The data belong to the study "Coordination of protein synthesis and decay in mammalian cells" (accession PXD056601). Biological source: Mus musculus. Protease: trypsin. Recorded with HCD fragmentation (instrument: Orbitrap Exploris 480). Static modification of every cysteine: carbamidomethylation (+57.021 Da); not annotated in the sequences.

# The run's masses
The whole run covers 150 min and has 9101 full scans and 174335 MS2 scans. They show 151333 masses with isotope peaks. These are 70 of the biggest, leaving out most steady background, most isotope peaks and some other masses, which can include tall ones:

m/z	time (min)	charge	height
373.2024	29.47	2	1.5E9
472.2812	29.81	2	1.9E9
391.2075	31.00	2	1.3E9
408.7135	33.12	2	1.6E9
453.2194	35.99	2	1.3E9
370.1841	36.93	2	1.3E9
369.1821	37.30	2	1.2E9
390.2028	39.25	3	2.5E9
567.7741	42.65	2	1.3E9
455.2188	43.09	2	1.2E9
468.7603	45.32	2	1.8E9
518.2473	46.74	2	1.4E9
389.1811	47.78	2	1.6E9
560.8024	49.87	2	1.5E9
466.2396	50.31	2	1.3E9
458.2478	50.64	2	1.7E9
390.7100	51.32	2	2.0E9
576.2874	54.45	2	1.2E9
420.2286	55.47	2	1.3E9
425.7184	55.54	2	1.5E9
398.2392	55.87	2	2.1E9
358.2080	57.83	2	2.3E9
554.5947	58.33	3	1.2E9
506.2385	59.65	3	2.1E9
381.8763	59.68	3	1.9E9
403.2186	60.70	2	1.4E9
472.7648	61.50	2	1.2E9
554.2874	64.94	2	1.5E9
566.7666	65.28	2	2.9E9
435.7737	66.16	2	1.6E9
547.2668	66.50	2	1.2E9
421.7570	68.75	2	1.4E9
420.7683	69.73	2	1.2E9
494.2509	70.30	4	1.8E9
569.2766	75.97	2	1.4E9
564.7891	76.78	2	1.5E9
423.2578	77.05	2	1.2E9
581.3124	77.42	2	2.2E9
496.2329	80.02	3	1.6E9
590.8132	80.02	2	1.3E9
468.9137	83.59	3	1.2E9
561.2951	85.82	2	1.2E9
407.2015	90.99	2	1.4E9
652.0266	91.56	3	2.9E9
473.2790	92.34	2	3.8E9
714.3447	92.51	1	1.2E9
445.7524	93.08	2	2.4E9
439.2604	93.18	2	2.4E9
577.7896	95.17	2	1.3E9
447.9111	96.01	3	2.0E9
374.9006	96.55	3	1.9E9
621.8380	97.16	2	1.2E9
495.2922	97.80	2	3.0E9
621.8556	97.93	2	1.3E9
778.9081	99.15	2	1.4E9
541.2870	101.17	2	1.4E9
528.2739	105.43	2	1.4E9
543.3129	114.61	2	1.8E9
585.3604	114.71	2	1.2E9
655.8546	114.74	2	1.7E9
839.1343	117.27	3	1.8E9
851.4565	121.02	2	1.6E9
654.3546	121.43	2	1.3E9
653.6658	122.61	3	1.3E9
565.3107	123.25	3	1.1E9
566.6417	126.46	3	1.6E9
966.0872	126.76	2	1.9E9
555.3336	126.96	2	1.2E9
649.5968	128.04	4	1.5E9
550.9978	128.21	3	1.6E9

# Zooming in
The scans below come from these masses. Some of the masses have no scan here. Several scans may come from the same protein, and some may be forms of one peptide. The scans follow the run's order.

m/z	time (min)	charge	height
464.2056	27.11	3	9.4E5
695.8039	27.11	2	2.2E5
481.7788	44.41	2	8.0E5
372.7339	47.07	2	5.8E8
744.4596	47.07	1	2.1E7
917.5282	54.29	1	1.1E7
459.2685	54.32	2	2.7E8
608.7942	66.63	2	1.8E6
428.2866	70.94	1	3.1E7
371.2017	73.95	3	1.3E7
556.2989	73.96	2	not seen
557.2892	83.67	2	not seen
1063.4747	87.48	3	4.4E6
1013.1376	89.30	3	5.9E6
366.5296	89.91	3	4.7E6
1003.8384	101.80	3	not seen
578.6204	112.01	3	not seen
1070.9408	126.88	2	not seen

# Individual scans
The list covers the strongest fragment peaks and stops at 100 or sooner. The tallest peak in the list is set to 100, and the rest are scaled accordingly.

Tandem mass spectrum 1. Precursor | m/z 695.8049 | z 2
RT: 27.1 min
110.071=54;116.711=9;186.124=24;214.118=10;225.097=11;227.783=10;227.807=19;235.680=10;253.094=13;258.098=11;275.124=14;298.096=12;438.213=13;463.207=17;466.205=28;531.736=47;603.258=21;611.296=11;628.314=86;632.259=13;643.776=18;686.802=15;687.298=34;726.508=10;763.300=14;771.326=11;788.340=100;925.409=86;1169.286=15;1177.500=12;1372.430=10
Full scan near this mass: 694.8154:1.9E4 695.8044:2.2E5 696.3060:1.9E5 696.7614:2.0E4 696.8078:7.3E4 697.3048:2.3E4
Interpreted peaks: 628.31 (y5) | 788.34 (y6) | 925.41 (y7) | 463.21 (y7^2) | 531.74 (y8^2) | 1177.50 (y9) | 214.12 (b2) | 466.21 (b4) | 603.26 (b5) | 763.30 (b6) | 611.30 (y5-NH3) | 771.33 (y6-NH3) | 186.12 (a2) | 438.21 (a4) | 686.80 (prec-H2O^2) | 687.30 (prec-NH3^2) | 225.10 (internal DH-CO) | 253.09 (internal DH) | 275.12 (internal HH) | 298.10 (internal HC) | 110.07 (H immonium)
Rank 1: NVDHHCPQNNR - very high
Protein: Guanine nucleotide-binding protein-like 3-like protein (Gnl3l, Q6PGG6)

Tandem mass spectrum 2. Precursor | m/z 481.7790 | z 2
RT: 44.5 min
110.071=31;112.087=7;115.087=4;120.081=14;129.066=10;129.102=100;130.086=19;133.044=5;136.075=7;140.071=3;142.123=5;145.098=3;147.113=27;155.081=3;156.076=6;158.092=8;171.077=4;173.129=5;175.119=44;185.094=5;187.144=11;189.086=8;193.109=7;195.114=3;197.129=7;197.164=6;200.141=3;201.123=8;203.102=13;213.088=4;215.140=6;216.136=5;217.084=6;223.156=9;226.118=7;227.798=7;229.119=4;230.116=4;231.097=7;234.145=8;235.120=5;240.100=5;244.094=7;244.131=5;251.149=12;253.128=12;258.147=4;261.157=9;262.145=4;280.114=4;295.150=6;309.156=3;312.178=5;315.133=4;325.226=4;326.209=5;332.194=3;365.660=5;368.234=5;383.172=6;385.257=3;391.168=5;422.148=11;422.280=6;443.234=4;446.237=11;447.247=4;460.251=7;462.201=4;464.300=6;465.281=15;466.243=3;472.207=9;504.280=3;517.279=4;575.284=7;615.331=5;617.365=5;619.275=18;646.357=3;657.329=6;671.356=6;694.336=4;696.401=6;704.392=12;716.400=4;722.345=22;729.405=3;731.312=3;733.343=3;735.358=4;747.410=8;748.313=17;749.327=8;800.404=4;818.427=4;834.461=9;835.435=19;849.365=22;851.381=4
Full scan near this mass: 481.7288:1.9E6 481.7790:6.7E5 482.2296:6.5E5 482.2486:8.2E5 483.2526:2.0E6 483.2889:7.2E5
Interpreted peaks: 147.11 (y1) | 234.15 (y2) | 747.41 (y7) | 834.46 (y8) | 216.14 (b2) | 729.41 (b7) | 129.10 (y1-H2O) | 130.09 (y1-NH3)
Rank 1: KSEIASLSK - moderate; KSLEETKK - very low
More than one sequence is compatible with the scan.
Protein: Golgin subfamily A member 4 (Golga4, Q91VW5), if the peptide is right
Apparently also in the isolation window: KLFDQANK (2+), giving 261.16 (y2) | 332.19 (y3) | 460.25 (y4) | 504.28 (b4) | 722.35 (y6) | 835.44 (y7)

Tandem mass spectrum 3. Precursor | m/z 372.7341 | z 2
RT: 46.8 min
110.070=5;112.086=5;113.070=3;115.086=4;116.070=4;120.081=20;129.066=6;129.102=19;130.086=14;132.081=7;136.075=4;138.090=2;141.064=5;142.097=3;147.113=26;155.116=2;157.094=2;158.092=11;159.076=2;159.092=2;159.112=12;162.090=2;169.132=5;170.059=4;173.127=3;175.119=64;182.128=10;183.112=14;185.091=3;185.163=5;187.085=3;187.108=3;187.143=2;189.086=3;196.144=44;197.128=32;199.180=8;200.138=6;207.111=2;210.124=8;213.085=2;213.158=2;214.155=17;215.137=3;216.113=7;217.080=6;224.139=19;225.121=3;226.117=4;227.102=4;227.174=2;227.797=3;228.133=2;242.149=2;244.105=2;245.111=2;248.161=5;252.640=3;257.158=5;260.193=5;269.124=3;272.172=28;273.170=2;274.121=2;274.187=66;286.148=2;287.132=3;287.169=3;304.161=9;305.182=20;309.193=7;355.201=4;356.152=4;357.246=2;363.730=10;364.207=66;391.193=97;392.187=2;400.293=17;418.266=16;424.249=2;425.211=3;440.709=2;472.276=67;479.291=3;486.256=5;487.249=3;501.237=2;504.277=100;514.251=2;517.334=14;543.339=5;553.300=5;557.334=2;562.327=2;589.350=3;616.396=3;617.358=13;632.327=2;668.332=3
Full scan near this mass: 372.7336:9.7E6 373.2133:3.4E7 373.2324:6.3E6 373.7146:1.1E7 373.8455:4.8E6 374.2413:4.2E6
Interpreted peaks: 147.11 (y1) | 248.16 (y2) | 305.18 (y3) | 418.27 (y4) | 517.33 (y5) | 616.40 (y6) | 228.13 (b2) | 129.10 (y1-H2O) | 130.09 (y1-NH3) | 287.17 (y3-H2O) | 210.12 (b2-H2O) | 309.19 (b3-H2O) | 200.14 (a2) | 363.73 (prec-H2O^2)
Rank 1: QVVIGTK - high
Protein: WD repeat-containing protein 3 (Wdr3, Q8BHB4)

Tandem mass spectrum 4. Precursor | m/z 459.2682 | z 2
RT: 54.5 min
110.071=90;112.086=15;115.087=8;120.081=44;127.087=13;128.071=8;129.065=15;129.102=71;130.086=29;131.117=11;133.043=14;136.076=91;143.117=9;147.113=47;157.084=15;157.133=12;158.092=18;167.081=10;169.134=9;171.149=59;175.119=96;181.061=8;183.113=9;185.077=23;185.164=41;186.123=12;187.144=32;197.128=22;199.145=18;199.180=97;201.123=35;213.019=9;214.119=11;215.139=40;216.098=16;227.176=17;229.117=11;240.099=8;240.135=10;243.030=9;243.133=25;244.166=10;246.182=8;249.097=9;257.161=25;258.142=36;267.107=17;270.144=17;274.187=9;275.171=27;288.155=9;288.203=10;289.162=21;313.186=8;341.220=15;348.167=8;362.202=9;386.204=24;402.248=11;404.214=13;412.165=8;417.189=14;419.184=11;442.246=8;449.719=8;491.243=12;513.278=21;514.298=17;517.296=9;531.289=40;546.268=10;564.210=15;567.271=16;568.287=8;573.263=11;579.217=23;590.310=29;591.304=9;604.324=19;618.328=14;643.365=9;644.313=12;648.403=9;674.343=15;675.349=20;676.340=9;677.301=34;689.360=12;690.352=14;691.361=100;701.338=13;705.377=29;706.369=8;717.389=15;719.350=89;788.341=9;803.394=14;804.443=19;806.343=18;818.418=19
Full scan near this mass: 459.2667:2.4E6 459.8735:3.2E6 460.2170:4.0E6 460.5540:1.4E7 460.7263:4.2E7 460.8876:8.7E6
Interpreted peaks: 147.11 (y1) | 275.17 (y2) | 404.21 (y3) | 517.30 (y4) | 604.32 (y5) | 691.36 (y6) | 804.44 (y7) | 227.18 (b2) | 643.37 (b6) | 129.10 (y1-H2O) | 130.09 (y1-NH3) | 257.16 (y2-H2O) | 258.14 (y2-NH3) | 386.20 (y3-H2O) | 674.34 (y6-NH3) | 199.18 (a2) | 270.14 (internal ISS-H2O) | 288.16 (internal ISS)
Rank 1: IISSIEQK - very high
Protein: 14-3-3 protein epsilon (Ywhae, P62259)

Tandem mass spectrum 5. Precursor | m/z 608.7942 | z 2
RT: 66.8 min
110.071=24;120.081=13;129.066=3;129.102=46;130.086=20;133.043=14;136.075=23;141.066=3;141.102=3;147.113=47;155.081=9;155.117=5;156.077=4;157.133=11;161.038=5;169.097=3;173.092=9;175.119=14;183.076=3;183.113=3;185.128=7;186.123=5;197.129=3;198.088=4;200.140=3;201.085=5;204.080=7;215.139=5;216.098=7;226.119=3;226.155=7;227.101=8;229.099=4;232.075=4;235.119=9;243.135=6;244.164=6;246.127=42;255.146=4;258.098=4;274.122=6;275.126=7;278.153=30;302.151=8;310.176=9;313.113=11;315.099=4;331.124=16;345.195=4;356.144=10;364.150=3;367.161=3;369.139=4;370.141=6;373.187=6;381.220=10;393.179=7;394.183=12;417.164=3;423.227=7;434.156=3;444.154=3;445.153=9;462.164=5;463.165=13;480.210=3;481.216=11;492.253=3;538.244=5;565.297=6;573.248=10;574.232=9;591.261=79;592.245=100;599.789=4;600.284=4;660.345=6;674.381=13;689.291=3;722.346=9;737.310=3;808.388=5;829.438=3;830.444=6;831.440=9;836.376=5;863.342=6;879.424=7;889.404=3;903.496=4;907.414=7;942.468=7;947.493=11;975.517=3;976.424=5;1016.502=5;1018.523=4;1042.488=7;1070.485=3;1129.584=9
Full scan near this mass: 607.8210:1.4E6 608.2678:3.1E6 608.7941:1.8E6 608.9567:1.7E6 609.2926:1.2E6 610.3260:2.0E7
Interpreted peaks: 147.11 (y1) | 310.18 (y2) | 1016.50 (y9) | 201.09 (b2) | 737.31 (b7) | 836.38 (b8) | 907.41 (b9) | 1070.49 (b10) | 129.10 (y1-H2O) | 130.09 (y1-NH3) | 183.08 (b2-H2O) | 889.40 (b9-H2O) | 173.09 (a2) | 879.42 (a9) | 1042.49 (a10) | 599.79 (prec-H2O^2) | 600.28 (prec-NH3^2) | 136.08 (Y immonium)
Rank 1: EAAENSLVAYK with a sodium ion in place of a proton (+21.982 Da); the site is not settled - very low
Protein: 14-3-3 protein epsilon (Ywhae, P62259), if the peptide is right

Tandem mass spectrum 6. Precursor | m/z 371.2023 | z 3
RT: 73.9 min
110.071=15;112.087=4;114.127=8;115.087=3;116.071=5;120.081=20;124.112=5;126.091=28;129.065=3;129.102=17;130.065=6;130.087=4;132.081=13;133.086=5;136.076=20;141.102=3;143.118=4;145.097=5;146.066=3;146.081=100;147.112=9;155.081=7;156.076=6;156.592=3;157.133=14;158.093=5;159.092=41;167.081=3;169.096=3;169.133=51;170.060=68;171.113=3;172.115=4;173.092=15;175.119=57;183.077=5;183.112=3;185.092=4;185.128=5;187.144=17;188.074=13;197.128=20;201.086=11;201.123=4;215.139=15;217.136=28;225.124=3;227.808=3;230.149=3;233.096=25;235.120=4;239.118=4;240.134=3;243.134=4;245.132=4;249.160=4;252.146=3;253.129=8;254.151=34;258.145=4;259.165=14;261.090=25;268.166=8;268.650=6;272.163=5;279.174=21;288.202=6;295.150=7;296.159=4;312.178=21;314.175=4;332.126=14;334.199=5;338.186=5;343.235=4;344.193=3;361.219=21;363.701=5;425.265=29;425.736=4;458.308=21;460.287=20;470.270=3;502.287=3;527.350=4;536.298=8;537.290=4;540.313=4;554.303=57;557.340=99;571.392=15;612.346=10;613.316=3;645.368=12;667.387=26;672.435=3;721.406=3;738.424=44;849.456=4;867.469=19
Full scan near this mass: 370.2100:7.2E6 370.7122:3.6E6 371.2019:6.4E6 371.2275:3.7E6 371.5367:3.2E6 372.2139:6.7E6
Interpreted peaks: 175.12 (y1) | 312.18 (y2) | 156.59 (y2^2) | 425.27 (y3) | 554.30 (y4) | 667.39 (y5) | 334.20 (y5^2) | 738.42 (y6) | 867.47 (y7) | 245.13 (b2) | 158.09 (y1-NH3) | 295.15 (y2-NH3) | 536.30 (y4-H2O) | 268.65 (y4-H2O^2) | 849.46 (y7-H2O) | 217.14 (a2) | 332.13 (internal MEA) | 110.07 (H immonium) | 112.09 (R-NH3 immonium)
Rank 1: IMEAIELHR - very high
Protein: WD repeat-containing protein 3 (Wdr3, Q8BHB4)

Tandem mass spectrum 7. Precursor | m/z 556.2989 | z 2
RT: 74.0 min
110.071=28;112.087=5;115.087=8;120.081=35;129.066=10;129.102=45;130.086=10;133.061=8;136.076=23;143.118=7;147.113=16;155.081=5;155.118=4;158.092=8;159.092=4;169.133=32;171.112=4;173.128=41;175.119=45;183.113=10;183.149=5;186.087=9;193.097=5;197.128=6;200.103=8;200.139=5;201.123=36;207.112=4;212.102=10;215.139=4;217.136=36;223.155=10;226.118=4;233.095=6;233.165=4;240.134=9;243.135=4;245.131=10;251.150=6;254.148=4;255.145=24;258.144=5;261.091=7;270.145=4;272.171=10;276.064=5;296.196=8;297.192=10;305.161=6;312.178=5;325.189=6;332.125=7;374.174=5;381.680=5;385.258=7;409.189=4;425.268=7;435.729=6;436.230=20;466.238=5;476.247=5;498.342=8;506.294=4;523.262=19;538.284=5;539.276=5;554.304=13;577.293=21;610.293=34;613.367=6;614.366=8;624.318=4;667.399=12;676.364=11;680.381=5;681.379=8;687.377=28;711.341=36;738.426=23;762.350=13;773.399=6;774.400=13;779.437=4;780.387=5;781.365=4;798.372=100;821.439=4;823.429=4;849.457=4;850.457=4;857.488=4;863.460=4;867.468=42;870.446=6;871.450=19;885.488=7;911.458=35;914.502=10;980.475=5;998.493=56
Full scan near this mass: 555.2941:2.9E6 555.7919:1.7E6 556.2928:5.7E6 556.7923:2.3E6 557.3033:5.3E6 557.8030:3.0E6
Same neutral mass as scan 6, in a different charge state and at about the same time. The peaks in common include that scan's b2, y1, y2, y4, y6 and y7.
Interpreted peaks: 175.12 (y1) | 312.18 (y2) | 554.30 (y4) | 738.43 (y6) | 867.47 (y7) | 245.13 (b2) | 374.17 (b3) | 158.09 (y1-NH3) | 325.19 (y5-H2O^2) | 849.46 (y7-H2O) | 217.14 (a2) | 332.13 (internal MEA) | 110.07 (H immonium) | 112.09 (R-NH3 immonium)
Rank 1: IMEAIELHR - very high
Protein: WD repeat-containing protein 3 (Wdr3, Q8BHB4)

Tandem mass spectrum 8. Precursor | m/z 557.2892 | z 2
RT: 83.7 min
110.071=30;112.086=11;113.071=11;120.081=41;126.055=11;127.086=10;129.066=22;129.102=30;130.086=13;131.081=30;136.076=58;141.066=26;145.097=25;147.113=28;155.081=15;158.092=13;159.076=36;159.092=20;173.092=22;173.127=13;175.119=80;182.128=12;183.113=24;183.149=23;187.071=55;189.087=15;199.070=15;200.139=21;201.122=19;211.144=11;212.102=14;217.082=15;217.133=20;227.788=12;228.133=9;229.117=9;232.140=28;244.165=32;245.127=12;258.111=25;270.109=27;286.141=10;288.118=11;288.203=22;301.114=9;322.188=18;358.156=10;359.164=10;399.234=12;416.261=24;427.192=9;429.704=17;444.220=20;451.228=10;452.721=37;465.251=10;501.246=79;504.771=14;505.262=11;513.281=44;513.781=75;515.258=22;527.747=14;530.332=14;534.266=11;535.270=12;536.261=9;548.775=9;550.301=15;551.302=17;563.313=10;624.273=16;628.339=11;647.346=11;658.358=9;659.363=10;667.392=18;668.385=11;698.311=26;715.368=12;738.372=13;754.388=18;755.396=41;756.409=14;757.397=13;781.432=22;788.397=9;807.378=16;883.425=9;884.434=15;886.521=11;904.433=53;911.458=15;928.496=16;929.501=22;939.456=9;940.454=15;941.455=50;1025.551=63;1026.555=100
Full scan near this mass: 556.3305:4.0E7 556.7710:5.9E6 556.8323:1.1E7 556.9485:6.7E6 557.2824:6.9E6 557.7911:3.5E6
Interpreted peaks: 175.12 (y1) | 288.20 (y2) | 756.41 (y6) | 229.12 (b2) | 358.16 (b3) | 939.46 (b8) | 158.09 (y1-NH3) | 201.12 (a2) | 911.46 (a8) | 548.78 (prec-NH3^2) | 110.07 (H immonium) | 112.09 (R-NH3 immonium)
Rank 1: DLEHAM(ox)LLR - high
Protein: Serine/threonine-protein kinase TAO1 (Taok1, Q5F2E8)
Apparently also in the isolation window: ASEAGEVPFNHEILR (3+), giving 159.08 (b2) | 288.12 (b3) | 781.43 (y6) | 928.50 (y7) | 1025.55 (y8)

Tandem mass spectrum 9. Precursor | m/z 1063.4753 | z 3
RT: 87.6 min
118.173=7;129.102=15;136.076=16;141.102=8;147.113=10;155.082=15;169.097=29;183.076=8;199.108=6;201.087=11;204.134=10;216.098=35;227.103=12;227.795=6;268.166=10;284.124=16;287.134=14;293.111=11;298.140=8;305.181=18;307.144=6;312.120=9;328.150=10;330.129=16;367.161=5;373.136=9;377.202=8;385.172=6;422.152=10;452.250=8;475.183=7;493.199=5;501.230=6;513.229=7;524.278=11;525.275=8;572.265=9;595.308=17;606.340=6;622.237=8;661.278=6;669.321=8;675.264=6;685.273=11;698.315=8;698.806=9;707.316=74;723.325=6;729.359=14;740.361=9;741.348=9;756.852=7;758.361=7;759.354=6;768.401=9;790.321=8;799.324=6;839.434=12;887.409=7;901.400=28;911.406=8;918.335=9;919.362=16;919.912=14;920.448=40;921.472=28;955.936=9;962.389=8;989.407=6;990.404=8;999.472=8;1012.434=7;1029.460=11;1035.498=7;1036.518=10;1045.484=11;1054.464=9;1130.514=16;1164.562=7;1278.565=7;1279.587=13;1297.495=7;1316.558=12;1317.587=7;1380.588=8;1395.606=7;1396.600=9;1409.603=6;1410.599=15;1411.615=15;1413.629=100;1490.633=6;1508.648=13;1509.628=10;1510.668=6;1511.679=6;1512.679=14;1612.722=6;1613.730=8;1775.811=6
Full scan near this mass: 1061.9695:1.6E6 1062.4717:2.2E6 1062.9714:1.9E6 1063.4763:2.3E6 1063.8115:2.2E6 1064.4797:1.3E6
Interpreted peaks: 147.11 (y1) | 204.13 (y2) | 305.18 (y3) | 452.25 (y4) | 729.36 (y6) | 901.40 (y8) | 1029.46 (y9) | 1130.51 (y10) | 1316.56 (y12) | 1413.63 (y13) | 707.32 (y13^2) | 1512.68 (y14) | 756.85 (y14^2) | 201.09 (b2) | 330.13 (b3) | 493.20 (b4) | 622.24 (b5) | 1380.59 (b12) | 1508.65 (b13) | 1775.81 (b16) | 129.10 (y1-H2O) | 1012.43 (y9-NH3) | 1395.61 (y13-H2O) | 1396.60 (y13-NH3) | 698.32 (y13-H2O^2) | 698.81 (y13-NH3^2) | 183.08 (b2-H2O) | 312.12 (b3-H2O) | 475.18 (b4-H2O) | 919.36 (b8-H2O) | 990.40 (b9-H2O) | 1490.63 (b13-H2O) | 1278.57 (b24-H2O^2) | 141.10 (internal PA-CO) | 155.08 (internal PG) | 169.10 (internal PA) | 268.17 (internal PAV) | 284.12 (internal PGE) | 293.11 (internal EY) | 373.14 (internal EDQ) | 385.17 (internal PGET) | 422.15 (internal EYE) | 501.23 (internal KEDQ) | 136.08 (Y immonium)
Rank 1: EAEYEESVAKEDQPAVPGETQGDNYFTGK - very high
Protein: WD repeat-containing protein 3 (Wdr3, Q8BHB4)
Apparently also in the isolation window: SQAPETTMDQDPEVAFTEK (2+), giving 216.10 (b2) | 287.13 (b3) | 377.20 (y3) | 513.23 (b5) | 595.31 (y5) | 1035.50 (y9) | 1510.67 (y13)

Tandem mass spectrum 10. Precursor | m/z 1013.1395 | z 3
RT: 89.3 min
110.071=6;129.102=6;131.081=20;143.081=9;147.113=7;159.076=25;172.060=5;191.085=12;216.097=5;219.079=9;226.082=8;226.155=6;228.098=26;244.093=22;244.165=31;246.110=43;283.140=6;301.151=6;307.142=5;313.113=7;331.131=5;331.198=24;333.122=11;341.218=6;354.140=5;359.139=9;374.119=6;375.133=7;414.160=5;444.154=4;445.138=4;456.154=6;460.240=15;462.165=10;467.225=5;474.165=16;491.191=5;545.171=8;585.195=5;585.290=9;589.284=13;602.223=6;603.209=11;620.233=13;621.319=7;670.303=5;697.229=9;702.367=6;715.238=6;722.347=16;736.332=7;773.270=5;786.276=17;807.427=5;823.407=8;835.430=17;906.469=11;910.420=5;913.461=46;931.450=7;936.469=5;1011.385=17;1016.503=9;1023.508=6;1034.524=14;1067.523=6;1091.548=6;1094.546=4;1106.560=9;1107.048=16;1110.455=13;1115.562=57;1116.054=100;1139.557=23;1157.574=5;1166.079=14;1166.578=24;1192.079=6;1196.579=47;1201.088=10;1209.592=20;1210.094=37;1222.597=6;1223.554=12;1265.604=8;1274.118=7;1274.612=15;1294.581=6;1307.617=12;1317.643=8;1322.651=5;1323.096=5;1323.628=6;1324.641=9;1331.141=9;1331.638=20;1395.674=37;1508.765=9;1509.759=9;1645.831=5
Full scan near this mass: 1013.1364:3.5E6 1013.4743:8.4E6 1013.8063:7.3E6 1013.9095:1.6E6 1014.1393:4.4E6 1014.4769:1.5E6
Interpreted peaks: 147.11 (y1) | 244.17 (y2) | 331.20 (y3) | 460.24 (y4) | 589.28 (y5) | 702.37 (y6) | 913.46 (y8) | 1139.56 (y10) | 1196.58 (y11) | 1324.64 (y12) | 1395.67 (y13) | 1508.77 (y14) | 1645.83 (y15) | 823.41 (y15^2) | 931.45 (y17^2) | 1016.50 (y19^2) | 1115.56 (y21^2) | 1166.08 (y22^2) | 1209.59 (y23^2) | 1274.12 (y24^2) | 1331.14 (y25^2) | 159.08 (b2) | 246.11 (b3) | 491.19 (b5) | 620.23 (b6) | 129.10 (y1-H2O) | 226.16 (y2-H2O) | 1307.62 (y12-NH3) | 1106.56 (y21-H2O^2) | 1107.05 (y21-NH3^2) | 1157.57 (y22-NH3^2) | 1201.09 (y23-NH3^2) | 1265.60 (y24-NH3^2) | 228.10 (b3-H2O) | 359.14 (b4-H2O) | 474.17 (b5-NH3) | 602.22 (b6-H2O) | 603.21 (b6-NH3) | 131.08 (a2) | 191.09 (internal SM-CO) | 216.10 (internal NE-CO) | 219.08 (internal SM) | 226.08 (internal NE-H2O) | 244.09 (internal NE) | 283.14 (internal QGP) | 333.12 (internal SMN) | 354.14 (internal TDH) | 375.13 (internal MNE) | 462.17 (internal SMNE) | 467.23 (internal ITDH) | 585.29 (internal PTGITD) | 670.30 (internal PNLEES) | 110.07 (H immonium) | 1116.05 (y21^2 M+1) | 1166.58 (y22^2 M+1) | 1210.09 (y23^2 M+1) | 1274.61 (y24^2 M+1) | 1331.64 (y25^2 M+1) | 1509.76 (y14 M+1)
Rank 1: SASMNESTPTGITDHIAQGPEPNLEESPK - very high
Protein: OCIA domain-containing protein 1 (Ociad1, Q9CRD0)

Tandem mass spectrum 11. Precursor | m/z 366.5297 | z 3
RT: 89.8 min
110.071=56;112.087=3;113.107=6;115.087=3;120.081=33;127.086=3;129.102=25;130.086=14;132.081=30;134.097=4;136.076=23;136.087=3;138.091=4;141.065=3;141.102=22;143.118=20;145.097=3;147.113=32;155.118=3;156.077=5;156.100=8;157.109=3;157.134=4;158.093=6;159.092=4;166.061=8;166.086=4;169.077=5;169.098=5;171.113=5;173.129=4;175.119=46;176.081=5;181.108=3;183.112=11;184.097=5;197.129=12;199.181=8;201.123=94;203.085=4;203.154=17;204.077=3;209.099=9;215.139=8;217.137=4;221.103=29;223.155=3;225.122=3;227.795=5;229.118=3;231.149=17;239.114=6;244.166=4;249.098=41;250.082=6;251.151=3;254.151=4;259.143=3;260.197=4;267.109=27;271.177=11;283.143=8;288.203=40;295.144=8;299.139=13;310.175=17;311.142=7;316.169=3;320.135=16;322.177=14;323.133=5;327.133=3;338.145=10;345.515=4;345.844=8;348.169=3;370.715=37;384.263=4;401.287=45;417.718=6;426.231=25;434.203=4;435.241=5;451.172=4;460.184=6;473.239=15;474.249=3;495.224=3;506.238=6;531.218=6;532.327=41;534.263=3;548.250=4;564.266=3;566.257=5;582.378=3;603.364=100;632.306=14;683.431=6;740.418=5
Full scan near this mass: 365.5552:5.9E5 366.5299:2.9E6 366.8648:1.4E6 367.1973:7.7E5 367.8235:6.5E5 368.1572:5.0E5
Against scan 8, this peptide measures about 16.00 Da lighter. Shared peaks include scan 8's b2, y1 and y2. Moved by the same mass: that scan's y6 to 740.42.
Interpreted peaks: 175.12 (y1) | 288.20 (y2) | 401.29 (y3) | 532.33 (y4) | 603.36 (y5) | 740.42 (y6) | 370.72 (y6^2) | 435.24 (y7^2) | 229.12 (b2) | 495.22 (b4) | 566.26 (b5) | 157.11 (y1-H2O) | 158.09 (y1-NH3) | 271.18 (y2-NH3) | 384.26 (y3-NH3) | 426.23 (y7-H2O^2) | 548.25 (b5-H2O) | 201.12 (a2) | 203.09 (internal AM) | 239.11 (internal EH-CO) | 249.10 (internal EH-H2O) | 267.11 (internal EH) | 316.17 (internal AML) | 320.14 (internal EHA-H2O) | 338.15 (internal EHA) | 110.07 (H immonium) | 112.09 (R-NH3 immonium)
Rank 1: DLEHAMLLR - very high
Protein: Serine/threonine-protein kinase TAO1 (Taok1, Q5F2E8)

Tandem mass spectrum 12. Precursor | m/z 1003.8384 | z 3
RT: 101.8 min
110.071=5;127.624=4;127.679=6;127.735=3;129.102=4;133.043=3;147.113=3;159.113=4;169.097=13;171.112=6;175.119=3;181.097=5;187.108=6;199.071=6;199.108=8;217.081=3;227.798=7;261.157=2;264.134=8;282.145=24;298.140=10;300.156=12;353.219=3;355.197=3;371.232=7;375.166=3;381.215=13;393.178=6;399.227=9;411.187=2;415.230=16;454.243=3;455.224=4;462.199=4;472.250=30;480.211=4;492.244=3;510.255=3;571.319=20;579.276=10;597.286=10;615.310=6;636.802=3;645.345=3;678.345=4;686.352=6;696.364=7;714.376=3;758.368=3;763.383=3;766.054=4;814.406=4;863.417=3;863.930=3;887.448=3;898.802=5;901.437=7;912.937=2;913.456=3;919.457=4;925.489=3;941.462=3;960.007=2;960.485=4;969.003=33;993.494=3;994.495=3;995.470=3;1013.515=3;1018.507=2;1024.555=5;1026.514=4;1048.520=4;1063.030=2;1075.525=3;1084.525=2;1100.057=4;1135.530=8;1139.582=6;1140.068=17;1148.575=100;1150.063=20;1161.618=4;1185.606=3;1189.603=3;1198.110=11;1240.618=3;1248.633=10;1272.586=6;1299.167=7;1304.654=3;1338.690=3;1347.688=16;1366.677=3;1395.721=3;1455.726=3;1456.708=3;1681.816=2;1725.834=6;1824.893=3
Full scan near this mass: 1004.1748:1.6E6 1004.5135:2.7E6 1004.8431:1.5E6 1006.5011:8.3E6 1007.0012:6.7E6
Interpreted peaks: 147.11 (y1) | 261.16 (y2) | 415.23 (y4) | 472.25 (y5) | 571.32 (y6) | 686.35 (y7) | 814.41 (y8) | 901.44 (y9) | 1048.52 (y10) | 1135.53 (y11) | 1272.59 (y12) | 636.80 (y12^2) | 1681.82 (y17) | 919.46 (y18^2) | 969.00 (y19^2) | 1026.51 (y20^2) | 1100.06 (y21^2) | 1148.58 (y22^2) | 1198.11 (y23^2) | 1248.63 (y24^2) | 1299.17 (y25^2) | 1347.69 (y26^2) | 1455.73 (y28^2) | 187.11 (b2) | 714.38 (b7) | 129.10 (y1-H2O) | 455.22 (y5-NH3) | 960.01 (y19-H2O^2) | 960.49 (y19-NH3^2) | 1139.58 (y22-H2O^2) | 1140.07 (y22-NH3^2) | 1189.60 (y23-NH3^2) | 1338.69 (y26-H2O^2) | 169.10 (b2-H2O) | 298.14 (b3-H2O) | 597.29 (b6-H2O) | 696.36 (b7-H2O) | 1366.68 (b27-NH3^2) | 159.11 (a2) | 171.11 (internal PT-CO) | 181.10 (internal PT-H2O) | 199.07 (internal SE-H2O) | 199.11 (internal PT) | 217.08 (internal SE) | 282.15 (internal PTT-H2O) | 300.16 (internal PTT) | 399.23 (internal PTTV) | 110.07 (H immonium)
Rank 1: VSEPTTVPFDVRPGGVVHSFSQDVGPGNK - very high
Protein: Myeloid-derived growth factor (Mydgf, Q9CPT4)

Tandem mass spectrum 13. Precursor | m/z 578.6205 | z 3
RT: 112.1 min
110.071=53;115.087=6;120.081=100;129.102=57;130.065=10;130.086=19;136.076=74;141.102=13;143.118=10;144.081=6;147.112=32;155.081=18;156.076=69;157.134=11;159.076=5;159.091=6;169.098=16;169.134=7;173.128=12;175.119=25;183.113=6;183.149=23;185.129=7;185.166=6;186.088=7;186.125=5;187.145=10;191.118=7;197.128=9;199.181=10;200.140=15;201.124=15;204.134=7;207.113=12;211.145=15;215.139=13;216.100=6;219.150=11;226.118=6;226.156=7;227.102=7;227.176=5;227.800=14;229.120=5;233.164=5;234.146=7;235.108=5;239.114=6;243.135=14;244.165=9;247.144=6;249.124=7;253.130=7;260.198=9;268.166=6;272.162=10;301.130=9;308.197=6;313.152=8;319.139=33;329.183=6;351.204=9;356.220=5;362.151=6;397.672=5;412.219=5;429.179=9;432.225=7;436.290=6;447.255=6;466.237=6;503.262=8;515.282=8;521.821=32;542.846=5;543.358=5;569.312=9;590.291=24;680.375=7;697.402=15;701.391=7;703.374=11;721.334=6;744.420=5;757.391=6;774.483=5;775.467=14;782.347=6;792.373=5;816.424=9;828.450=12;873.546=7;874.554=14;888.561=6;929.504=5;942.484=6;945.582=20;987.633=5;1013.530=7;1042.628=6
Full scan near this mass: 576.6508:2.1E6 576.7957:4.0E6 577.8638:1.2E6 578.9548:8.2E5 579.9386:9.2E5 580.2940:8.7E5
Interpreted peaks: 156.08 (y1) | 319.14 (y2) | 432.23 (y3) | 503.26 (y4) | 590.29 (y5) | 721.33 (y6) | 792.37 (y7) | 226.16 (b2) | 436.29 (b4) | 697.40 (b6) | 828.45 (b7) | 942.48 (b8) | 1013.53 (b9) | 301.13 (y2-H2O) | 680.38 (b6-NH3) | 272.16 (internal SAL) | 308.20 (internal PPL) | 569.31 (internal PPLFN) | 110.07 (H immonium) | 120.08 (F immonium) | 136.08 (Y immonium)
Rank 1: KPPLFNMNAMSALYH - very high
Protein: Serine/threonine-protein kinase TAO1 (Taok1, Q5F2E8) (or a close relative)

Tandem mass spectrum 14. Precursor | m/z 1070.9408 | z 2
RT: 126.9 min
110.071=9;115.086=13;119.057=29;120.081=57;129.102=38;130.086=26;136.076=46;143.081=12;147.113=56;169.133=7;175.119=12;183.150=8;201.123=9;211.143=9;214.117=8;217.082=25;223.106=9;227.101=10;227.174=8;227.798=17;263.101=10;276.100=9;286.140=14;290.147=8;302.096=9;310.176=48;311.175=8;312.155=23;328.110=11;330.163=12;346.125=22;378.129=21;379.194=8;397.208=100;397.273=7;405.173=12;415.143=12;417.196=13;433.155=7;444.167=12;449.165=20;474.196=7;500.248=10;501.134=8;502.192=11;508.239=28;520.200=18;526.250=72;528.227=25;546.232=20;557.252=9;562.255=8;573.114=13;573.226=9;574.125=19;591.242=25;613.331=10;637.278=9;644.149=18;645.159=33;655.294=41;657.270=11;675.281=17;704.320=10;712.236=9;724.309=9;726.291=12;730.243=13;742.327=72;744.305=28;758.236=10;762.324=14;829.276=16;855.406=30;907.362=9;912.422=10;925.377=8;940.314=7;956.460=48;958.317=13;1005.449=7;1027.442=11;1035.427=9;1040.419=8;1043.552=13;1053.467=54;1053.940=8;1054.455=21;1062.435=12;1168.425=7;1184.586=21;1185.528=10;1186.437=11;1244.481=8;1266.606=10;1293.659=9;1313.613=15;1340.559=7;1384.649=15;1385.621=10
Interpreted peaks: 147.11 (y1) | 310.18 (y2) | 397.21 (y3) | 526.25 (y4) | 655.29 (y5) | 742.33 (y6) | 855.41 (y7) | 956.46 (y8) | 1313.61 (y11) | 1384.65 (y12) | 1035.43 (y18^2) | 143.08 (b2) | 290.15 (b3) | 405.17 (b4) | 573.11 (b5) | 644.15 (b6) | 129.10 (y1-H2O) | 130.09 (y1-NH3) | 379.19 (y3-H2O) | 508.24 (y4-H2O) | 637.28 (y5-H2O) | 724.31 (y6-H2O) | 1053.47 (y9-H2O) | 1054.46 (y9-NH3) | 115.09 (a2) | 1062.44 (prec-NH3^2) | 201.12 (internal LS) | 217.08 (internal DT) | 263.10 (internal FD) | 346.13 (internal SEE) | 417.20 (internal DTLS) | 433.16 (internal SEES) | 120.08 (F immonium) | 136.08 (Y immonium)
Rank 1: AAFDDAIAELDTLSEESYK plus an iron(III) ion in place of three protons (+52.911 Da), site not determined - high
Protein: 14-3-3 protein epsilon (Ywhae, P62259)

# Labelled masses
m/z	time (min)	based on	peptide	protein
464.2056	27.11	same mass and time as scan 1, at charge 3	NVDHHCPQNNR	Gnl3l
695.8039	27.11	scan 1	NVDHHCPQNNR	Gnl3l
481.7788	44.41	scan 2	KSEIASLSK (uncertain)	Golga4, if the peptide is right
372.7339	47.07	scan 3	QVVIGTK	Wdr3
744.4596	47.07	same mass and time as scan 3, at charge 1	QVVIGTK	Wdr3
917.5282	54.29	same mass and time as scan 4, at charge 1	IISSIEQK	Ywhae
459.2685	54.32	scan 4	IISSIEQK	Ywhae
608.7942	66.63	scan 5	EAAENSLVAYK + a sodium ion in place of a proton (+21.982 Da) (site open) (only a guess)	Ywhae, if the peptide is right
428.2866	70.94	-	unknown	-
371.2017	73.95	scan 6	IMEAIELHR	Wdr3
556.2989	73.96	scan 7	IMEAIELHR	Wdr3
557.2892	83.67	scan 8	DLEHAM(ox)LLR	Taok1
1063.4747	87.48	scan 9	EAEYEESVAKEDQPAVPGETQGDNYFTGK	Wdr3
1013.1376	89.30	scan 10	SASMNESTPTGITDHIAQGPEPNLEESPK	Ociad1
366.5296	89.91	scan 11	DLEHAMLLR	Taok1
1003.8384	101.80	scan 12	VSEPTTVPFDVRPGGVVHSFSQDVGPGNK	Mydgf
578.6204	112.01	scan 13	KPPLFNMNAMSALYH	Taok1 (or a close relative)
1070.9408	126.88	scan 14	AAFDDAIAELDTLSEESYK with an iron(III) ion in place of three protons (+52.911 Da) (unlocalised)	Ywhae

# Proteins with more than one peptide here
- Scans 3, 6, 7 and 9: 3 peptides of WD repeat-containing protein 3 (Wdr3, Q8BHB4). These scans cover residues 467-473, 719-747 and 759-767 of its 942 residues.
- Scans 4 and 14: 2 peptides of 14-3-3 protein epsilon (Ywhae, P62259). These scans cover residues 62-69 and 197-215 of its 255 residues. Scan 5 may belong here too.
- Scans 8, 11 and 13: 2 peptides of Serine/threonine-protein kinase TAO1 (Taok1, Q5F2E8). These scans cover residues 222-236 and 646-654 of its 1001 residues. 1 of the peptides could also come from a close relative.